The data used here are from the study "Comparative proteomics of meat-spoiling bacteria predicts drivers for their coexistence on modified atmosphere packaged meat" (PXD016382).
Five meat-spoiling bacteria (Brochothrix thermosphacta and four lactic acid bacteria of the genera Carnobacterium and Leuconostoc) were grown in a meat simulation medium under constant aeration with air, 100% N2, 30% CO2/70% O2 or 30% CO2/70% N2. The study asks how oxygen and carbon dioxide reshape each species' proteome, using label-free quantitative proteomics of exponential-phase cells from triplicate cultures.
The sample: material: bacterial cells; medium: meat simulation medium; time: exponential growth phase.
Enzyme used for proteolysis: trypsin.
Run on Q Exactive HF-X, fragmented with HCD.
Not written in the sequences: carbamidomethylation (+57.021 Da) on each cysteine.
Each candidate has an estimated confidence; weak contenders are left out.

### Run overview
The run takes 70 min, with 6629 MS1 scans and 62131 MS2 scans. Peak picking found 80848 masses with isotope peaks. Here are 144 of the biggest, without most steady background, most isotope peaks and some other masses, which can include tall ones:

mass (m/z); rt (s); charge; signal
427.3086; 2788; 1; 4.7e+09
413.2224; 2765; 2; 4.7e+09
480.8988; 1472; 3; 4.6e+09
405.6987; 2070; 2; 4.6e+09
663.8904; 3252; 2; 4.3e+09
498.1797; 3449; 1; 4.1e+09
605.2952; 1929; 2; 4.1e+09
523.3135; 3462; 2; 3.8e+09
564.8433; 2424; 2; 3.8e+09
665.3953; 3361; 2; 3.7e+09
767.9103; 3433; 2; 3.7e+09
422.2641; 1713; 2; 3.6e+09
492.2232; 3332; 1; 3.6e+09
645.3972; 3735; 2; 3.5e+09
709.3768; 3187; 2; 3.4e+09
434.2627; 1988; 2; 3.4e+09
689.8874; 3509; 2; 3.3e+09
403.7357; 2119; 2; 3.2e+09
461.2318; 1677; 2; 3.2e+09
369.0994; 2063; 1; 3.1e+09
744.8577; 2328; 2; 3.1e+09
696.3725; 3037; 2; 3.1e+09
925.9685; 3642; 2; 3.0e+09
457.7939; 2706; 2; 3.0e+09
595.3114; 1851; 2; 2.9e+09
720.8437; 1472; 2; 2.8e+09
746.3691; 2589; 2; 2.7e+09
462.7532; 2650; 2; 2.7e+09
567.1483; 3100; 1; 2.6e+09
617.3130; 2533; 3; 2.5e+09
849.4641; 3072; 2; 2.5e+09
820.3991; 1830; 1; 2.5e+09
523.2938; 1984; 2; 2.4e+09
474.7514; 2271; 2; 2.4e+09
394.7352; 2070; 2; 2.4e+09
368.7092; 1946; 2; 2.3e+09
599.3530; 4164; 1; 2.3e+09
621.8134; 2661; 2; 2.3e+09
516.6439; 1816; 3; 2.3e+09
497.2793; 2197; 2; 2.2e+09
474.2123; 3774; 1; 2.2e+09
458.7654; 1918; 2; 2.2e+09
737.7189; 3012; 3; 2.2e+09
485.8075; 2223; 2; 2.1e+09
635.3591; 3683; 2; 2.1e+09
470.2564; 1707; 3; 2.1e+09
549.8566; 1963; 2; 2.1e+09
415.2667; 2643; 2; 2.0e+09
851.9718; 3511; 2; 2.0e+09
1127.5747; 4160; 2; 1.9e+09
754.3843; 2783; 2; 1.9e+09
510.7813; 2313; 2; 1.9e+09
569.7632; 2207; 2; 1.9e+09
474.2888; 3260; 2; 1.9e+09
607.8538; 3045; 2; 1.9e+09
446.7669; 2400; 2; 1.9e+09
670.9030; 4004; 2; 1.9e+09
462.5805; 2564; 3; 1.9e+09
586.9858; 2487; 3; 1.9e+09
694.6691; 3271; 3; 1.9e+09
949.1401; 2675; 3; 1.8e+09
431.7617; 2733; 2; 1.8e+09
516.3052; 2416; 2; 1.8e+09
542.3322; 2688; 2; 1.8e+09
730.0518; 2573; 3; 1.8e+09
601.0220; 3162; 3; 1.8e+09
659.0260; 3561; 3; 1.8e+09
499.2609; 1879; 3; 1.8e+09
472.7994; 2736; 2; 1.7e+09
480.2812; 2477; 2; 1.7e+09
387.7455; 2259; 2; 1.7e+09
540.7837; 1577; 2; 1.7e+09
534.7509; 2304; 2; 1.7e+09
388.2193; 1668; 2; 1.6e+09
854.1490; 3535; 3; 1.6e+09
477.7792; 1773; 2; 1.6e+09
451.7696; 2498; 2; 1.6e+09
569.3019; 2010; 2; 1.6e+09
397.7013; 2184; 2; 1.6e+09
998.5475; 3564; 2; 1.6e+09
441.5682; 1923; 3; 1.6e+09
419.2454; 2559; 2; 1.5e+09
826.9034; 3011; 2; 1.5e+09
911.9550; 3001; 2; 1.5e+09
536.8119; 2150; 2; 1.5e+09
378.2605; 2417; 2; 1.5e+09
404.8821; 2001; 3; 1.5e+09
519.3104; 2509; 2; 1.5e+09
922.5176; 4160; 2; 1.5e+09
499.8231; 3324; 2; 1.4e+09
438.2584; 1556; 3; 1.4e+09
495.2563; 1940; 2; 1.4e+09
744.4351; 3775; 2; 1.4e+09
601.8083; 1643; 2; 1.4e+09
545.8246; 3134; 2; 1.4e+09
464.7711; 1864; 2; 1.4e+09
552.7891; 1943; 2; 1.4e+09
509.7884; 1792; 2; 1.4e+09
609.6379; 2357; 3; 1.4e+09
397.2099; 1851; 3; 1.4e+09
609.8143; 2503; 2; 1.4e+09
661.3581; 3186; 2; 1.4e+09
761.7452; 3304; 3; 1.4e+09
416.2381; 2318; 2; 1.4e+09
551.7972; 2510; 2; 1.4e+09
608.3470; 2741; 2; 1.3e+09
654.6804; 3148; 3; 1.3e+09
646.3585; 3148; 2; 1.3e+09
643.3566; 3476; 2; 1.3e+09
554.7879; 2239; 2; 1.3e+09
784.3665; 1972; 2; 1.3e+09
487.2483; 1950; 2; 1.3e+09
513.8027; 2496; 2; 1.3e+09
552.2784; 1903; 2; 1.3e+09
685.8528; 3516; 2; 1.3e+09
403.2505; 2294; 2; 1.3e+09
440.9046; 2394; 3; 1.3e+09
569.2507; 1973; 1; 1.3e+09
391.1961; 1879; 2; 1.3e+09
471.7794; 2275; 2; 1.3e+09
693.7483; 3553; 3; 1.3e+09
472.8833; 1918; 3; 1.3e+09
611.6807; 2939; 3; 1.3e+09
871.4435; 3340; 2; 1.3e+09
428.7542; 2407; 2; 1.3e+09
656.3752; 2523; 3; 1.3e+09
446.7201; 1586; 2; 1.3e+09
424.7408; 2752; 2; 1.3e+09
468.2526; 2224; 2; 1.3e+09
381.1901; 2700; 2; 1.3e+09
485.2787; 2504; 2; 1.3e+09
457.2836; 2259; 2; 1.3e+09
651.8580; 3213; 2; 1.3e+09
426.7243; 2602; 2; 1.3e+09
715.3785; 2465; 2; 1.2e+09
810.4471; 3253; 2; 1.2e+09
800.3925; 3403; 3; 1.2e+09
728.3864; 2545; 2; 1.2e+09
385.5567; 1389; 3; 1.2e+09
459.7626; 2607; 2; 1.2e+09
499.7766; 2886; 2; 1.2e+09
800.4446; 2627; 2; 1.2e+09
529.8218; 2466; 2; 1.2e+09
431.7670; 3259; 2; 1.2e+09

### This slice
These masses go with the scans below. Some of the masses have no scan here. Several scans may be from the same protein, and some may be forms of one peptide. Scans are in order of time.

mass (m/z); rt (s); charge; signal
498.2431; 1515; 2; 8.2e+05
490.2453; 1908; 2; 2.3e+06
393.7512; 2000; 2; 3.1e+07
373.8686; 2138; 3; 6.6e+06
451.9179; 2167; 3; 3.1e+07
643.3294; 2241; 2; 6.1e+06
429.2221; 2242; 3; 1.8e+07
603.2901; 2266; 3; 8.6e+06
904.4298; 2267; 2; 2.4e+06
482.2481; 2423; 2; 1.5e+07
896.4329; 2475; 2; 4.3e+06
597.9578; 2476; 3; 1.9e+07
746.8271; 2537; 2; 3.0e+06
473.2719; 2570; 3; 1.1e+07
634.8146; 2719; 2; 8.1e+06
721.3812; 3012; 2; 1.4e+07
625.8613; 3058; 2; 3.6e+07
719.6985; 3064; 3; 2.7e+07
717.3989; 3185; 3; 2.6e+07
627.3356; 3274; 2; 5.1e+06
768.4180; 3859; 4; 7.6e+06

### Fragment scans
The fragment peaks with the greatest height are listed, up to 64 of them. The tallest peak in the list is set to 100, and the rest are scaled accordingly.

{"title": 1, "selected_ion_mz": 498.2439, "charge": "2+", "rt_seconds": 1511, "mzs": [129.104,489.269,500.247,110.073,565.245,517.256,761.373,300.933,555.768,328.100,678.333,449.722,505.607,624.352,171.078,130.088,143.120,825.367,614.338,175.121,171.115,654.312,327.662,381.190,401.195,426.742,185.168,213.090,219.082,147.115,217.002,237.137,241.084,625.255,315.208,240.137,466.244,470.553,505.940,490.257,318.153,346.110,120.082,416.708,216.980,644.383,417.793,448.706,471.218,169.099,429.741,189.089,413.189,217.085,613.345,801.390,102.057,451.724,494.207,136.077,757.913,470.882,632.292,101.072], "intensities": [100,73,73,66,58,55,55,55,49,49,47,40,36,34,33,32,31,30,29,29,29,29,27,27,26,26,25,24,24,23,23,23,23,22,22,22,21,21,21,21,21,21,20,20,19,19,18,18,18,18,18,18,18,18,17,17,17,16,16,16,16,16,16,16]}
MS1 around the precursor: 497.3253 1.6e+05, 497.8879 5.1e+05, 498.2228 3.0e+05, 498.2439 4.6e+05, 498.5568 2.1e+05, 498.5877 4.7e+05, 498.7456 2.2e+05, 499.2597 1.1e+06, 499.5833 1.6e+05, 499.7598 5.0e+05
ID: VAM[+15.9949]IQM[+15.9949]DR (prob. 0.90)
Source protein: DNA polymerase I (polA, A0AAW9K2K1)
Labelled peaks: 565.245 y4; 761.373 y6-CH4SO; 678.333 y5; 143.120 a2; 825.367 y6; 614.338 y5-CH4SO; 175.121 y1; 171.115 b2; 381.190 y6-CH4SO++; 466.244 precursor-CH4SO++; 318.153 b3; 416.708 y7-CH4SO++; 448.706 y7++; 413.189 y6++; 101.072 Imm-Q

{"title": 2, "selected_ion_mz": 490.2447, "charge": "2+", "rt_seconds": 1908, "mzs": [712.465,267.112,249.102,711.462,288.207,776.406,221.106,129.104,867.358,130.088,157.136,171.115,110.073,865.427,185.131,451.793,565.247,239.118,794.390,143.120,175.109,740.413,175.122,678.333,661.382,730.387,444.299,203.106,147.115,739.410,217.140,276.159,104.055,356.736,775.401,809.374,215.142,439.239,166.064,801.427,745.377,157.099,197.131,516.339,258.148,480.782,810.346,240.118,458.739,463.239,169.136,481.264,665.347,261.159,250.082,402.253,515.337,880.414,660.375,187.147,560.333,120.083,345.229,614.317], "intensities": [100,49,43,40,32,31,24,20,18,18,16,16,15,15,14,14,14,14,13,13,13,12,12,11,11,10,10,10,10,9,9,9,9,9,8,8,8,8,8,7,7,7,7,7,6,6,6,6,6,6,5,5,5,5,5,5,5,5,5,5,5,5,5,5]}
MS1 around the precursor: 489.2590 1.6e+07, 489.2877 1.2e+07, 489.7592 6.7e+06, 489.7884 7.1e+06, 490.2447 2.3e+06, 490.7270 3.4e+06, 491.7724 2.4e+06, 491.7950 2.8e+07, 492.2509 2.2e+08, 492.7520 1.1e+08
Against scan 1, the neutral mass is about 16.00 Da lighter. Shared peaks include scan 1's b2, y1, y4 and y5. Moved by the same mass: that scan's y6 to 809.374.
ID: VAMIQM[+15.9949]DR (prob. 0.90)
Source protein: DNA polymerase I (polA, A0AAW9K2K1)
Labelled peaks: 171.115 b2; 565.247 y4; 143.120 a2; 175.122 y1; 678.333 y5; 104.055 Imm-M; 809.374 y6; 745.377 y6-CH4SO; 880.414 y7
Apparently also in the isolation window: TTDTDVGLR, charge 2, m/z 489.26; its peaks: 203.106 b2; 288.207 y2; 345.229 y3; 444.299 y4; 660.375 y6; 775.401 y7

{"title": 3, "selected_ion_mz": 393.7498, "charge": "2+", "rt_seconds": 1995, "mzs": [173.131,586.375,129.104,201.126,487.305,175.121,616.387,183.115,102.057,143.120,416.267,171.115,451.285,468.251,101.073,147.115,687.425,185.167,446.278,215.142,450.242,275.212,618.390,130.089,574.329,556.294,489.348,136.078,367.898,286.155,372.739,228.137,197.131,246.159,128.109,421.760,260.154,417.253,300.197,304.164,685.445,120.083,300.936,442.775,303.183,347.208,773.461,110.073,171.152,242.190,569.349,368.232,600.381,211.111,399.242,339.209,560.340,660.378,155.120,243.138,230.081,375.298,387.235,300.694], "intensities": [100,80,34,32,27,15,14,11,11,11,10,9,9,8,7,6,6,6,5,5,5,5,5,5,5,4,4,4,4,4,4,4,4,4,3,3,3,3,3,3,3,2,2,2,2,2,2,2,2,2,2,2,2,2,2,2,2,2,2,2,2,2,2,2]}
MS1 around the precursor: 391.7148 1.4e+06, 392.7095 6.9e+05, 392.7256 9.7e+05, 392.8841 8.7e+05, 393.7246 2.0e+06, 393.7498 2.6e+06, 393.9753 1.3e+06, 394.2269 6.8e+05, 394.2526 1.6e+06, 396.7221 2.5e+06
ID: TVVALQR (prob. 0.99)
Source protein: DNA polymerase I (polA, A0AAW9K2K1)
Labelled peaks: 173.131 a2; 586.375 y5; 201.126 b2; 487.305 y4; 175.121 y1; 183.115 b2-H2O; 143.120 int VA-CO; 416.267 y3; 171.115 int VA; 101.073 Imm-Q; 286.155 y2-NH3; 300.197 b3; 685.445 y6; 303.183 y2; 569.349 y5-NH3; 399.242 y3-NH3

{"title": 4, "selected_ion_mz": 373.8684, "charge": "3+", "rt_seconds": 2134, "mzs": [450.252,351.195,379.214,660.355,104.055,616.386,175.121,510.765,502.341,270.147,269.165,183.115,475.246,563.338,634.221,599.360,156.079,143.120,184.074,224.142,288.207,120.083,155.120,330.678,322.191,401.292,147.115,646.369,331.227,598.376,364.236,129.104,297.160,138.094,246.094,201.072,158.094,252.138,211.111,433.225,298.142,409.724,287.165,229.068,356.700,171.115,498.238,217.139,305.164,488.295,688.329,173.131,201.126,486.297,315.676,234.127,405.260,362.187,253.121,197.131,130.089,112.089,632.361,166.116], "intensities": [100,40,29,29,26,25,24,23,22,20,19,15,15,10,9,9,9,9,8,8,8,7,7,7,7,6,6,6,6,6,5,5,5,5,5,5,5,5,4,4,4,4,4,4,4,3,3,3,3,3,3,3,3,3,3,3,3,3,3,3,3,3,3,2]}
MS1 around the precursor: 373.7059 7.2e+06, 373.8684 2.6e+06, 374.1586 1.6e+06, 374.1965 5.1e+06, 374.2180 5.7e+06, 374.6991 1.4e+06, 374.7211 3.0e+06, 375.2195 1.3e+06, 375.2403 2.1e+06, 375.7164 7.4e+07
Relative to scan 1, the neutral mass is about 124.11 Da heavier. Shared peaks include scan 1's b2 and y1. Moved by the same mass, divided by the ion's charge: that scan's y6++ to 475.246 (y7++ here), y7++ to 510.765 (y8++ here).
ID: VAMIQMDRR (prob. 0.80); else something else (prob. 0.20)
Source protein: DNA polymerase I (polA, A0AAW9K2K1), if the peptide is right
Labelled peaks: 104.055 Imm-M; 175.121 y1; 510.765 y8++; 475.246 y7++; 143.120 a2; 331.227 y2; 158.094 y1-NH3; 409.724 y6++; 171.115 b2; 688.329 y5-NH3; 112.089 Imm-R-NH3; 166.116 y2++

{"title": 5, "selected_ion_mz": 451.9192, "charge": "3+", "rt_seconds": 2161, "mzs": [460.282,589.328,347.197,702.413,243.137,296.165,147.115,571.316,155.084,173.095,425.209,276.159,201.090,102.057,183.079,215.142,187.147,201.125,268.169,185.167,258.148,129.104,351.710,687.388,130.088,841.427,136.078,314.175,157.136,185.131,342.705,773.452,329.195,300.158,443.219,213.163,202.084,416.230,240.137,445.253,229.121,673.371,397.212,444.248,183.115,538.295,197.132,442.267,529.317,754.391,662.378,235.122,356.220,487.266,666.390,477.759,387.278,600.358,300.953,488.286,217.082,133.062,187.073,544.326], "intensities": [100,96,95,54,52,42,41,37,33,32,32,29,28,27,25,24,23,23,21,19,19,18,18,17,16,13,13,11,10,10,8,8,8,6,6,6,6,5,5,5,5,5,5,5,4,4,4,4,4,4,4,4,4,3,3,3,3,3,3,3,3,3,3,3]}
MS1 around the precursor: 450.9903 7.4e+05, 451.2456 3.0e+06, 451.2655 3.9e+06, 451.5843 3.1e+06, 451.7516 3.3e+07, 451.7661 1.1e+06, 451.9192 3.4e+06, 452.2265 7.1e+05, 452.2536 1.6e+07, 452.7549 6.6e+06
ID: VLADISNDQHLK picked at isotope +1 (prob. 0.70); else something else (prob. 0.30)
Source protein: DNA polymerase I (polA, A0AAW9K2K1), if the peptide is right
Labelled peaks: 147.115 y1; 185.167 a2; 129.104 y1-H2O; 130.088 y1-NH3; 841.427 y7; 213.163 b2; 754.391 y6; 477.759 y8++

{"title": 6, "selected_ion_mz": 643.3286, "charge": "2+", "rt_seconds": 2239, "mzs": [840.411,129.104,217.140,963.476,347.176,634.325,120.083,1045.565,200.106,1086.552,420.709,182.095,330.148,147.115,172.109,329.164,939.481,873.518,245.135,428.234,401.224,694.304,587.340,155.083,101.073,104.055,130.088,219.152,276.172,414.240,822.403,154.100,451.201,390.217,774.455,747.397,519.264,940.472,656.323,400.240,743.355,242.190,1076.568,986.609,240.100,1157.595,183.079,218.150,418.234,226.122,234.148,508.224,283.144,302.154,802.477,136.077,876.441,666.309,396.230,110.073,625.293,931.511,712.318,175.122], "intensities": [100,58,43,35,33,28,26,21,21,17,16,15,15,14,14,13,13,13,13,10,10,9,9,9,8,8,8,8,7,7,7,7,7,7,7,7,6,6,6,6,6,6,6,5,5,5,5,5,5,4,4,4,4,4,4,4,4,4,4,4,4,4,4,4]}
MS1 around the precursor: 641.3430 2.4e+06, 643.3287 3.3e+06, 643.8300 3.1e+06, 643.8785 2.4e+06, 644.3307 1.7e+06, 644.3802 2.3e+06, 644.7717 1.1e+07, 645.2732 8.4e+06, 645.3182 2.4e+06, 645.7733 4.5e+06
ID: QAFVPSHEGWK (prob. 0.99)
Source protein: DNA polymerase I (polA, A0AAW9K2K1)
Labelled peaks: 840.411 y7; 129.104 y1-H2O; 347.176 b3; 634.325 precursor-H2O++; 120.083 Imm-F; 200.106 b2; 1086.552 y9; 420.709 y7++; 182.095 b2-H2O; 330.148 b3-NH3; 147.115 y1; 172.109 a2; 329.164 b3-H2O; 939.481 y8; 428.234 b4-H2O; 694.304 int PSHEGW; 101.073 a1; 130.088 y1-NH3; 822.403 y7-H2O; 451.201 int PSHE; 390.217 y3; 519.264 y4; 656.323 y5; 743.355 y6; 1157.595 y10; 183.079 b2-NH3; 508.224 int PSHEG; 110.073 Imm-H

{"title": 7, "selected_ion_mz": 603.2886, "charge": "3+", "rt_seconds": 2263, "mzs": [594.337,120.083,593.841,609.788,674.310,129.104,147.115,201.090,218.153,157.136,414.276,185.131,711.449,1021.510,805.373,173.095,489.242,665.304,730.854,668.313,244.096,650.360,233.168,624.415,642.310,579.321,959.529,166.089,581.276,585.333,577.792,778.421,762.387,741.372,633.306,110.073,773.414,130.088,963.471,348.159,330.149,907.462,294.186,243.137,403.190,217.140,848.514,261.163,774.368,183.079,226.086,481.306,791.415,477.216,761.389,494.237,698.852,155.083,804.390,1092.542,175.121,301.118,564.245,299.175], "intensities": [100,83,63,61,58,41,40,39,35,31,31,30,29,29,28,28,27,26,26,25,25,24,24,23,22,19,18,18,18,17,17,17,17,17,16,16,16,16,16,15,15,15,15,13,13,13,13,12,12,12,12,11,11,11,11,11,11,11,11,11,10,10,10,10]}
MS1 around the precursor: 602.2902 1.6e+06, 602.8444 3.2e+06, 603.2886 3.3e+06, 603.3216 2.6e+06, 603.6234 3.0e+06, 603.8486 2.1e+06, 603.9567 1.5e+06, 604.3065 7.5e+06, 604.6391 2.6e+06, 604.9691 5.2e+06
ID: EAFLEGQDIHSSTAM[+15.9949]R (prob. 0.99)
Source protein: DNA polymerase I (polA, A0AAW9K2K1)
Labelled peaks: 120.083 Imm-F; 609.788 y11++; 674.310 y12++; 201.090 b2; 805.373 y7; 173.095 a2; 665.304 y12-H2O++; 730.854 y13++; 668.313 y6; 642.310 y12-CH4SO++; 581.276 y5; 577.792 y11-CH4SO++; 741.372 y7-CH4SO; 110.073 Imm-H; 348.159 b3; 330.149 b3-H2O; 403.190 y7++; 183.079 b2-H2O; 477.216 y4-NH3; 698.852 y13-CH4SO++; 804.390 y14++; 175.121 y1; 301.118 int GQD
Apparently also in the isolation window: LANEQAGEVFK, charge 2, m/z 603.32; its peaks: 147.115 y1; 185.131 b2; 294.186 y2; 299.175 b3; 579.321 y5; 650.360 y6; 778.421 y7; 907.462 y8; 1021.510 y9; 1092.542 y10

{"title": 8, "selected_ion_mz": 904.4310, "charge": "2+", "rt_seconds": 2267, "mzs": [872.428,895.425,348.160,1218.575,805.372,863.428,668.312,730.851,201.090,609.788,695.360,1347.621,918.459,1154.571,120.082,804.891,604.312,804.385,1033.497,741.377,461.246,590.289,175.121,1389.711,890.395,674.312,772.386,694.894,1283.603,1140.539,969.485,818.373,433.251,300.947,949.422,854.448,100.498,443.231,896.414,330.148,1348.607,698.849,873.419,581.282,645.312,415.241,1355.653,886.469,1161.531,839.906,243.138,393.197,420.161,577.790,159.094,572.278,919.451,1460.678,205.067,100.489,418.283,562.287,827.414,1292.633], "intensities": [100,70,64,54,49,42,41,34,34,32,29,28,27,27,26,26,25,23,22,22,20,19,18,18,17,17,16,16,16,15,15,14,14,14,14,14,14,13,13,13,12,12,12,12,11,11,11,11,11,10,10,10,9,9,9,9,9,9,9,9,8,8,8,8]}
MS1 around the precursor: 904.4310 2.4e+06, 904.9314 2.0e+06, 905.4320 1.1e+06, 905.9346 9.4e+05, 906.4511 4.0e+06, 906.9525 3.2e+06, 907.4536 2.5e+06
Same neutral mass as scan 7, in a different charge state and at about the same time. Shared peaks include that scan's y1, y5, y6, y7, y11++, y12++, y13++ and y14++.
ID: EAFLEGQDIHSSTAM[+15.9949]R (prob. 0.99)
Source protein: DNA polymerase I (polA, A0AAW9K2K1)
Labelled peaks: 872.428 precursor-CH4SO++; 895.425 precursor-H2O++; 348.160 b3; 1218.575 y11; 805.372 y7; 668.312 y6; 730.851 y13++; 201.090 b2; 609.788 y11++; 1347.621 y12; 918.459 y8; 1154.571 y11-CH4SO; 120.082 Imm-F; 804.891 y14++ 13C; 604.312 y6-CH4SO; 804.385 y14++; 1033.497 y9; 741.377 y7-CH4SO; 461.246 b4; 590.289 b5; 175.121 y1; 890.395 b8; 674.312 y12++; 772.386 y14-CH4SO++; 1140.539 b10; 969.485 y9-CH4SO; 433.251 a4; 443.231 b4-H2O; 330.148 b3-H2O; 698.849 y13-CH4SO++; 581.282 y5; 839.906 y15++; 243.138 int LE; 393.197 y3; 577.790 y11-CH4SO++; 572.278 b5-H2O

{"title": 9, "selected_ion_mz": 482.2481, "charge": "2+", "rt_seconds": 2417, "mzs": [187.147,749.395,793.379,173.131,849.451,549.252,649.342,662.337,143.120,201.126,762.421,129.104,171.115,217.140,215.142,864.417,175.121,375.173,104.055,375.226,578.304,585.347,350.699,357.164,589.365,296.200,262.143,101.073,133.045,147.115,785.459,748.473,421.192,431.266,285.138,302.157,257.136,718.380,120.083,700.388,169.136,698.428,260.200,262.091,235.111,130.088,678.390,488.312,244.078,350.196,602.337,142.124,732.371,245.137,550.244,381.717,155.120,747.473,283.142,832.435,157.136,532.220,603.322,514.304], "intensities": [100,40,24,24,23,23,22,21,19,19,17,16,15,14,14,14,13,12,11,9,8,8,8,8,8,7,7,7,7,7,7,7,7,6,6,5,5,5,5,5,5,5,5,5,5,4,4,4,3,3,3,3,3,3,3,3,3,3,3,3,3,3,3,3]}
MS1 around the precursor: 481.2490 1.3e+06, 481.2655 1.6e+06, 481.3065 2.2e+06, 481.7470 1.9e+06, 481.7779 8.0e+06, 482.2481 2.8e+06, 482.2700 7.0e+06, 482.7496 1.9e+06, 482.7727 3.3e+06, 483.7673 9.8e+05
Against scan 2, the neutral mass is about 15.99 Da lighter. Recurring here: scan 2's b2 and y1. Moved by the same mass: that scan's y4 to 549.252, y5 to 662.337, y6 to 793.379, y7 to 864.417.
ID: VAMIQMDR (prob. 0.99)
Source protein: DNA polymerase I (polA, A0AAW9K2K1)
Labelled peaks: 793.379 y6; 549.252 y4; 662.337 y5; 143.120 a2; 171.115 b2; 864.417 y7; 175.121 y1; 104.055 Imm-M; 101.073 Imm-Q; 421.192 y3; 302.157 b3; 532.220 y4-NH3
Apparently also in the isolation window: TICTIIDK, charge 2, m/z 482.27; its peaks: 147.115 y1; 215.142 b2; 262.143 y2; 375.173 b3; 375.226 y3; 488.312 y4; 589.365 y5; 749.395 y6

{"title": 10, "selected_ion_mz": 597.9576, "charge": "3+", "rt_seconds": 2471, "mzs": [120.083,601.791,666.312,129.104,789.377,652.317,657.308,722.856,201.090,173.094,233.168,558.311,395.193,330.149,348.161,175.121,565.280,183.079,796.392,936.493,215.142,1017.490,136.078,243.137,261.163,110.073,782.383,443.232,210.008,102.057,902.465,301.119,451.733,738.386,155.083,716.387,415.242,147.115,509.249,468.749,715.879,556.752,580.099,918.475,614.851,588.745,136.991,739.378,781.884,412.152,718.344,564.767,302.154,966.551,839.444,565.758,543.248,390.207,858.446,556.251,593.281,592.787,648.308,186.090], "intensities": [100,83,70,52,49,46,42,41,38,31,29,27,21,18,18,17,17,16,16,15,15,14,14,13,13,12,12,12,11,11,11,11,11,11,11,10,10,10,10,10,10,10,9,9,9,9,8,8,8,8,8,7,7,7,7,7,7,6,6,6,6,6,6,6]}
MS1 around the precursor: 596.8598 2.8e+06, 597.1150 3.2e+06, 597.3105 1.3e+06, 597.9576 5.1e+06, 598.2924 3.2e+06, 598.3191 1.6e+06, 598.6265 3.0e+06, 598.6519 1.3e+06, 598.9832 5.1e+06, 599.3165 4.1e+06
Compared with scan 7, this peptide measures about 15.99 Da lighter. Recurring here: scan 7's b2, b3 and y1. Shifted by that mass, divided by the ion's charge: that scan's y5 to 565.280, y6 to 652.317, y7 to 789.377, y7++ to 395.193, y11++ to 601.791.
ID: EAFLEGQDIHSSTAMR (prob. 0.99)
Source protein: DNA polymerase I (polA, A0AAW9K2K1)
Labelled peaks: 120.083 Imm-F; 601.791 y11++; 666.312 y12++; 789.377 y7; 652.317 y6; 657.308 y12-H2O++; 722.856 y13++; 201.090 b2; 173.094 a2; 233.168 int FL-CO; 395.193 y7++; 330.149 b3-H2O; 348.161 b3; 175.121 y1; 565.280 y5; 183.079 b2-H2O; 796.392 y14++; 215.142 int LE-CO; 1017.490 y9; 243.137 int LE; 261.163 int FL; 110.073 Imm-H; 443.232 b4-H2O; 102.057 a1; 902.465 y8; 301.119 int GQD; 451.733 y8++; 509.249 y9++; 564.767 y10-NH3++; 390.207 int FLE; 593.281 y11-NH3++; 592.787 y11-H2O++; 186.090 int GQ

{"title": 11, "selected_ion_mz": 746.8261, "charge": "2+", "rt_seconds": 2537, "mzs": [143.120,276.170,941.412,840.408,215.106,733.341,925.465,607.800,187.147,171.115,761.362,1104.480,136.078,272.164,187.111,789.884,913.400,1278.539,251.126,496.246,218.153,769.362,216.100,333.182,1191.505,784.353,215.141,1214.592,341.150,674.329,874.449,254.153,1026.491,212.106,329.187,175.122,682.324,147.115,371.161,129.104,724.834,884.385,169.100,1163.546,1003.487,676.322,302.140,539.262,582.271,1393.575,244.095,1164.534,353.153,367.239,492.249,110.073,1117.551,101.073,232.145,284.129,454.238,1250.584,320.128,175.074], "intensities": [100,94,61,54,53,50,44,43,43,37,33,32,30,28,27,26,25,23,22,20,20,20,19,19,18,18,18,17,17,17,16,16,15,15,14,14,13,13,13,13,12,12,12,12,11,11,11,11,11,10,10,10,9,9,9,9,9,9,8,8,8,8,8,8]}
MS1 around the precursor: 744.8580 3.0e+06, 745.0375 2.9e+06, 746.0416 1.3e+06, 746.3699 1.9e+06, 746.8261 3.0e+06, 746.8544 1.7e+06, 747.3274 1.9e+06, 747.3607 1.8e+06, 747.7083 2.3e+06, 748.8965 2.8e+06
ID: VDSSYGDSWYDAK (prob. 0.99)
Source protein: DNA polymerase I (polA, A0AAW9K2K1)
Labelled peaks: 941.412 y8; 215.106 b2; 1104.480 y9; 136.078 Imm-Y; 187.111 a2; 1278.539 y11; 496.246 y4; 218.153 y2; 769.362 y6; 333.182 y3; 1191.505 y10; 682.324 y5; 147.115 y1; 371.161 b4-H2O; 129.104 y1-H2O; 884.385 y7; 302.140 b3; 1393.575 y12; 284.129 b3-H2O
Apparently also in the isolation window: MFPNELSGGEQQR, charge 2, m/z 746.86; its peaks: 175.122 y1; 674.329 y6; 761.362 y7; 874.449 y8; 1214.592 y11

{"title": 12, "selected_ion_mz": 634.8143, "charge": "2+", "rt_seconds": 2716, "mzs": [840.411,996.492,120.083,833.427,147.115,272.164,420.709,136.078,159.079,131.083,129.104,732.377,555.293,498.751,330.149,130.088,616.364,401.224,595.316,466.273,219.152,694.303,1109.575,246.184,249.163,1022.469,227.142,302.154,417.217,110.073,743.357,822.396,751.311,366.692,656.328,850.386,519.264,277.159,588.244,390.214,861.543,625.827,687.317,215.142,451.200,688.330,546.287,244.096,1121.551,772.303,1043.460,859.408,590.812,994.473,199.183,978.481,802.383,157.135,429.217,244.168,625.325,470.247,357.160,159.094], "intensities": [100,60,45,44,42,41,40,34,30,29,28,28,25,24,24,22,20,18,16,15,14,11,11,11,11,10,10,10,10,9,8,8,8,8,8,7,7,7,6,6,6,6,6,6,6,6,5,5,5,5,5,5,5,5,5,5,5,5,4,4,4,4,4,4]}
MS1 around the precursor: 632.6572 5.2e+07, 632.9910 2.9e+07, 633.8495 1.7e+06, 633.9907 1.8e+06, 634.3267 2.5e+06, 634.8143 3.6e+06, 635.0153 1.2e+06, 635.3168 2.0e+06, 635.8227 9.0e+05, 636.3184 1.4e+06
Compared with scan 6, the neutral mass is about 17.03 Da lighter. Shared peaks include scan 6's y1, y4, y5, y6, y7 and y7++. Shifted by that mass: scan 6's b3 to 330.149.
ID: [-17.0265]-QAFVPSHEGWK (prob. 0.99)
Source protein: DNA polymerase I (polA, A0AAW9K2K1)
Labelled peaks: 840.411 y7; 120.083 Imm-F; 147.115 y1; 420.709 y7++; 129.104 y1-H2O; 330.149 b3; 130.088 y1-NH3; 401.224 a4; 694.303 int PSHEGW; 302.154 a3; 110.073 Imm-H; 743.357 y6; 822.396 y7-H2O; 656.328 y5; 519.264 y4; 451.200 int PSHE; 429.217 b4; 470.247 y8++; 159.094 Imm-W

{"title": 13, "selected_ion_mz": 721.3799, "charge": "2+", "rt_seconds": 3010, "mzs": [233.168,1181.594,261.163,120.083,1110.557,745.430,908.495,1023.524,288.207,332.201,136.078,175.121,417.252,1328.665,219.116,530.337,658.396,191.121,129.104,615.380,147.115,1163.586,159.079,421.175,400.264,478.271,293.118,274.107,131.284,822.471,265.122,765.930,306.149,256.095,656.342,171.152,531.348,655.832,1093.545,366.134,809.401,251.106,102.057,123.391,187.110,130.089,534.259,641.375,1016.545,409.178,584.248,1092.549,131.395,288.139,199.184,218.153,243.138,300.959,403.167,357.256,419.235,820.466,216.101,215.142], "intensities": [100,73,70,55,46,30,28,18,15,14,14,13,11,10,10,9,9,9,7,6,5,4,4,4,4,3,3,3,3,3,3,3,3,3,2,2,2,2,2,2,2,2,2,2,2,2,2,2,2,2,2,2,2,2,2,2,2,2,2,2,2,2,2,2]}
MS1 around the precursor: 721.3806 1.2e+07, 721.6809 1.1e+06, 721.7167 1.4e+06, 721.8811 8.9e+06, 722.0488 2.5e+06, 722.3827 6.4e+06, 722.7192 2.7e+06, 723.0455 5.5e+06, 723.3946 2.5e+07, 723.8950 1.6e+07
ID: IFASDYSQIELR (prob. 0.99)
Source protein: DNA polymerase I (polA, A0AAW9K2K1)
Labelled peaks: 233.168 a2; 1181.594 y10; 261.163 b2; 120.083 Imm-F; 1110.557 y9; 745.430 y6; 908.495 y7; 1023.524 y8; 288.207 y2; 332.201 b3; 136.078 Imm-Y; 175.121 y1; 417.252 y3; 1328.665 y11; 219.116 int FA; 530.337 y4; 658.396 y5; 191.121 int FA-CO; 1163.586 y10-H2O; 159.079 int AS; 421.175 int FASD; 274.107 int ASD; 306.149 int FAS; 256.095 int ASD-H2O; 655.832 y11-H2O++; 1093.545 y9-H2O 13C; 366.134 int SDY; 251.106 int YS; 102.057 Imm-E; 534.259 b5; 641.375 y5-NH3; 1092.549 y9-H2O; 288.139 int FAS-H2O; 243.138 int IE; 419.235 b4; 216.101 int SQ; 215.142 int IE-CO

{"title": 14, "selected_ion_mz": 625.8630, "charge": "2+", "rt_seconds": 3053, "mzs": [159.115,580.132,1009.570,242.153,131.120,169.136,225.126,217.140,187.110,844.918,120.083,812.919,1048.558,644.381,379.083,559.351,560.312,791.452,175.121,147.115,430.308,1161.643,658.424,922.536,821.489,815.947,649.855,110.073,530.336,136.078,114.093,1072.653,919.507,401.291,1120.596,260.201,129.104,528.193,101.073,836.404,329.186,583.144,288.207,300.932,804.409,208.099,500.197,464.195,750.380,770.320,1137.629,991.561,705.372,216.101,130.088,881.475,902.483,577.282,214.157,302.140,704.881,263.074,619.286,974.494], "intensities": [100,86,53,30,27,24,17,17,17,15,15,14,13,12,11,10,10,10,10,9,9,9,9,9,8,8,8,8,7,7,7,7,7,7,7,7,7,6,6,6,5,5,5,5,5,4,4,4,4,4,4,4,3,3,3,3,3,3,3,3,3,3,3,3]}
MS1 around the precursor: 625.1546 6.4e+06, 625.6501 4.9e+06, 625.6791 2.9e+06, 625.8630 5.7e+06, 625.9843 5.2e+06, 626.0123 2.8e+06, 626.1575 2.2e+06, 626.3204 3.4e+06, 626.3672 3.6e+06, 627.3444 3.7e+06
ID: IQSTYVEGLLK (prob. 0.99)
Source protein: DNA polymerase I (polA, A0AAW9K2K1)
Labelled peaks: 1009.570 y9; 242.153 b2; 225.126 b2-NH3; 559.351 y5; 560.312 y10-H2O++; 147.115 y1; 430.308 y4; 658.424 y6; 922.536 y8; 821.489 y7; 136.078 Imm-Y; 1120.596 y10-NH3; 260.201 y2; 129.104 y1-H2O; 101.073 Imm-Q; 329.186 b3; 1137.629 y10; 991.561 y9-H2O; 130.088 y1-NH3; 214.157 a2; 974.494 b9-NH3

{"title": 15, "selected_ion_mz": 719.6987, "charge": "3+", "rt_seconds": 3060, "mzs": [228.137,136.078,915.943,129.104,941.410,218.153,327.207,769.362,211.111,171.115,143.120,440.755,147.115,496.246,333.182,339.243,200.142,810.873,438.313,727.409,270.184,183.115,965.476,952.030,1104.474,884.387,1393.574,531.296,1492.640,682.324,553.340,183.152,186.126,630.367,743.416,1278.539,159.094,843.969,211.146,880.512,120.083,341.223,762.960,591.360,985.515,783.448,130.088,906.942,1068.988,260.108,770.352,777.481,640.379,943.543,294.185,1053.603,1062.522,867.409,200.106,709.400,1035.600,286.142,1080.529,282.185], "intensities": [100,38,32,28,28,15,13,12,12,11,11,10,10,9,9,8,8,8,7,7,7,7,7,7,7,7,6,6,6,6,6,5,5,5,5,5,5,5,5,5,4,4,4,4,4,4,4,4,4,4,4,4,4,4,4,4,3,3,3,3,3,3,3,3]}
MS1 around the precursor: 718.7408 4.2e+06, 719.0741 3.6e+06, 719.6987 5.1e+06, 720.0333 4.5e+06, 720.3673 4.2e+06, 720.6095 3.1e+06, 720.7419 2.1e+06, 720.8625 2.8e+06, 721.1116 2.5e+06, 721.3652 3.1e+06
Relative to scan 11, the neutral mass is about 664.44 Da heavier. Shared peaks include scan 11's y4, y5, y6, y7, y8, y9, y11 and y12.
ID: LNVPLKVDSSYGDSWYDAK (prob. 0.99)
Source protein: DNA polymerase I (polA, A0AAW9K2K1)
Labelled peaks: 228.137 b2; 136.078 Imm-Y; 915.943 y16++; 129.104 y1-H2O; 941.410 y8; 218.153 y2; 327.207 b3; 769.362 y6; 211.111 b2-NH3; 147.115 y1; 496.246 y4; 333.182 y3; 339.243 int PLK; 200.142 a2; 810.873 y14++; 438.313 int VPLK; 965.476 y17++; 1104.474 y9; 884.387 y7; 1393.574 y12; 1492.640 y13; 682.324 y5; 553.340 int PLKVD; 183.152 int PL-CO; 1278.539 y11; 159.094 Imm-W; 211.146 int PL; 130.088 y1-NH3; 906.942 y16-H2O++; 1053.603 b10; 867.409 y15++; 1035.600 b10-H2O

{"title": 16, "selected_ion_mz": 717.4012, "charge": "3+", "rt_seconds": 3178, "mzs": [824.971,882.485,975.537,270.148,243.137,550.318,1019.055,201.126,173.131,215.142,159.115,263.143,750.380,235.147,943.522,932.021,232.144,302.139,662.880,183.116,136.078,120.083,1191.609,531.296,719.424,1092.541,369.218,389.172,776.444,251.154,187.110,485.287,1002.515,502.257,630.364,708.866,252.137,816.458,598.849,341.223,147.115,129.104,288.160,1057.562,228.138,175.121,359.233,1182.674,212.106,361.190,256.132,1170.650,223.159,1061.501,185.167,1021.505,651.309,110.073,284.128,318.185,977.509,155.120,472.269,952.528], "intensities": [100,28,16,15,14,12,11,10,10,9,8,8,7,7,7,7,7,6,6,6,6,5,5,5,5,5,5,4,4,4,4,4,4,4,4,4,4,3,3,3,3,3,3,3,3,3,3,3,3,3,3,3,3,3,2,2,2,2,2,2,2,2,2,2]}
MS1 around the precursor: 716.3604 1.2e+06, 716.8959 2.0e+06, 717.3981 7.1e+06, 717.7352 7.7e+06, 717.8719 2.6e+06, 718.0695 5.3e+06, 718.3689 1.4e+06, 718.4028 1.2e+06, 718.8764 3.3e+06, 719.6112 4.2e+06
ID: LSSVDPNLQNIPIRLEEGR (prob. 0.99)
Source protein: DNA polymerase I (polA, A0AAW9K2K1)
Labelled peaks: 824.971 y14++; 882.485 y15++; 975.537 y17++; 270.148 b3-H2O; 1019.055 y18++; 201.126 b2; 173.131 a2; 159.115 int SV-CO; 932.021 y16++; 232.144 y2; 302.139 int SVD; 662.880 y11++; 183.116 b2-H2O; 719.424 y12++; 369.218 b4-H2O; 389.172 int SSVD; 776.444 y13++; 187.110 int SV; 485.287 y8++; 502.257 b5; 816.458 y14-NH3++; 598.849 y10++; 288.160 b3; 228.138 int NL; 175.121 y1; 212.106 int PN; 361.190 y3; 284.128 int SVD-H2O; 952.528 y8-NH3
Apparently also in the isolation window: IEVDNIVM[+15.9949]EEVK, charge 2, m/z 717.37; its peaks: 147.115 y1; 243.137 b2; 651.309 y5; 750.380 y6; 977.509 y8; 1092.541 y9; 1191.609 y10

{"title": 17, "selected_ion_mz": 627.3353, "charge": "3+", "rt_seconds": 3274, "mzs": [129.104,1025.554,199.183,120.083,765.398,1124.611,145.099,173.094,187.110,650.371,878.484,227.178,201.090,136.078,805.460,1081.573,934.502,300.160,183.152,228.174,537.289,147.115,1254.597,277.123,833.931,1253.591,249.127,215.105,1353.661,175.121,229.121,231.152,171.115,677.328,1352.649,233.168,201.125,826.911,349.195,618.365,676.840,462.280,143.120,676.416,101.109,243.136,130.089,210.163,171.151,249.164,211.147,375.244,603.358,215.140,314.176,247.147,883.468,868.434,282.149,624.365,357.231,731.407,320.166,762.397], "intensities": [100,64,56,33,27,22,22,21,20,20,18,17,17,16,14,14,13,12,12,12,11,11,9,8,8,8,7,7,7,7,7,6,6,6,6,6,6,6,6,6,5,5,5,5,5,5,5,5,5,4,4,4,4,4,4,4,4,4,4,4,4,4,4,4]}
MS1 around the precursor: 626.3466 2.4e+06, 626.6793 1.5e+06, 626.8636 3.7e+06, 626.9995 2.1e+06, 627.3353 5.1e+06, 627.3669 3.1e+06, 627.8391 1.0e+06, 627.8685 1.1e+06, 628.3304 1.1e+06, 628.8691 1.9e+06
ID: no reliable match

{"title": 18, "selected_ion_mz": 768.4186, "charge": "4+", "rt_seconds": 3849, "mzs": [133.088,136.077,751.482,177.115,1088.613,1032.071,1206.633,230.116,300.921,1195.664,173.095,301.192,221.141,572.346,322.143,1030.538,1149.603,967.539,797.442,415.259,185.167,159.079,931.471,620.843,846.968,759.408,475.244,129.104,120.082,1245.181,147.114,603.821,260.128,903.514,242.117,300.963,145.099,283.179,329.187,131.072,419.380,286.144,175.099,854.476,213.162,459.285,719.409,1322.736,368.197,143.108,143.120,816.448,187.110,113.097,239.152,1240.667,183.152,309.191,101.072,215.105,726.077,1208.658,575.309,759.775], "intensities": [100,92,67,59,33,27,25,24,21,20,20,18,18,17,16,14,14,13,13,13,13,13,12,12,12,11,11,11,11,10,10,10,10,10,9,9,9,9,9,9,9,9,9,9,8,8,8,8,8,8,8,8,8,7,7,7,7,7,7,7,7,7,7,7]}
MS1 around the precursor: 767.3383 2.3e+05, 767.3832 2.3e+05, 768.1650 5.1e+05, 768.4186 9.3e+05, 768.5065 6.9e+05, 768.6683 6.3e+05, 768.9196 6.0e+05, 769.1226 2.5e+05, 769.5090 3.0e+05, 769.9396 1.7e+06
ID: TGYSTAVDVLEQLRPQAPIVDDILHYR picked at isotope +1 (prob. 0.99)
Source protein: DNA polymerase I (polA, A0AAW9K2K1)
Labelled peaks: 136.077 Imm-Y; 1088.613 y18++; 1032.071 y17++; 1195.664 y20++; 322.143 b3; 1030.538 y8; 967.539 y16++; 797.442 y20+++; 159.079 b2; 931.471 y7; 620.843 y10++; 846.968 y14++; 475.244 y3; 1245.181 y21++; 260.128 int STA; 903.514 y15++; 242.117 int STA-H2O; 286.144 int AVD; 1322.736 y23-NH3++; 816.448 y6; 1240.667 y10; 101.072 Imm-Q; 726.077 y18+++

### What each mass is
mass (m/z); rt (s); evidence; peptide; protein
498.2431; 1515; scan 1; VAM[+15.9949]IQM[+15.9949]DR; polA
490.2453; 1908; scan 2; VAMIQM[+15.9949]DR; polA
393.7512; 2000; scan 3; TVVALQR; polA
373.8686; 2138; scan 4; VAMIQMDRR (uncertain); polA, if the peptide is right
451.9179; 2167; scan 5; VLADISNDQHLK picked at isotope +1 (uncertain); polA, if the peptide is right
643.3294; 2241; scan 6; QAFVPSHEGWK; polA
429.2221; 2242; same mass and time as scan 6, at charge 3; QAFVPSHEGWK; polA
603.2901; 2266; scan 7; EAFLEGQDIHSSTAM[+15.9949]R; polA
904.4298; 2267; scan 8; EAFLEGQDIHSSTAM[+15.9949]R; polA
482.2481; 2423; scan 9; VAMIQMDR; polA
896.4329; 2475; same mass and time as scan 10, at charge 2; EAFLEGQDIHSSTAMR; polA
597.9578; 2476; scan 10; EAFLEGQDIHSSTAMR; polA
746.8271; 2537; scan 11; VDSSYGDSWYDAK; polA
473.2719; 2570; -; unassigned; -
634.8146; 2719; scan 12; [-17.0265]-QAFVPSHEGWK; polA
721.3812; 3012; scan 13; IFASDYSQIELR; polA
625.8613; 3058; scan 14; IQSTYVEGLLK; polA
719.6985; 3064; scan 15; LNVPLKVDSSYGDSWYDAK; polA
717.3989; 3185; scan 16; LSSVDPNLQNIPIRLEEGR; polA
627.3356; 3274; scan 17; unassigned; -
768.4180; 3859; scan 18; TGYSTAVDVLEQLRPQAPIVDDILHYR picked at isotope +1; polA

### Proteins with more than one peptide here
- Scans 1, 2, 3, 6, 7, 8, 9, 10, 11, 12, 13, 14, 15, 16 and 18: 10 peptides of DNA polymerase I (polA, A0AAW9K2K1). These scans cover residues 384-390, 561-587, 592-602, 625-643, 647-669, 682-697, 816-823 and 868-886 of its 886 residues. Scans 4 and 5 may belong here too.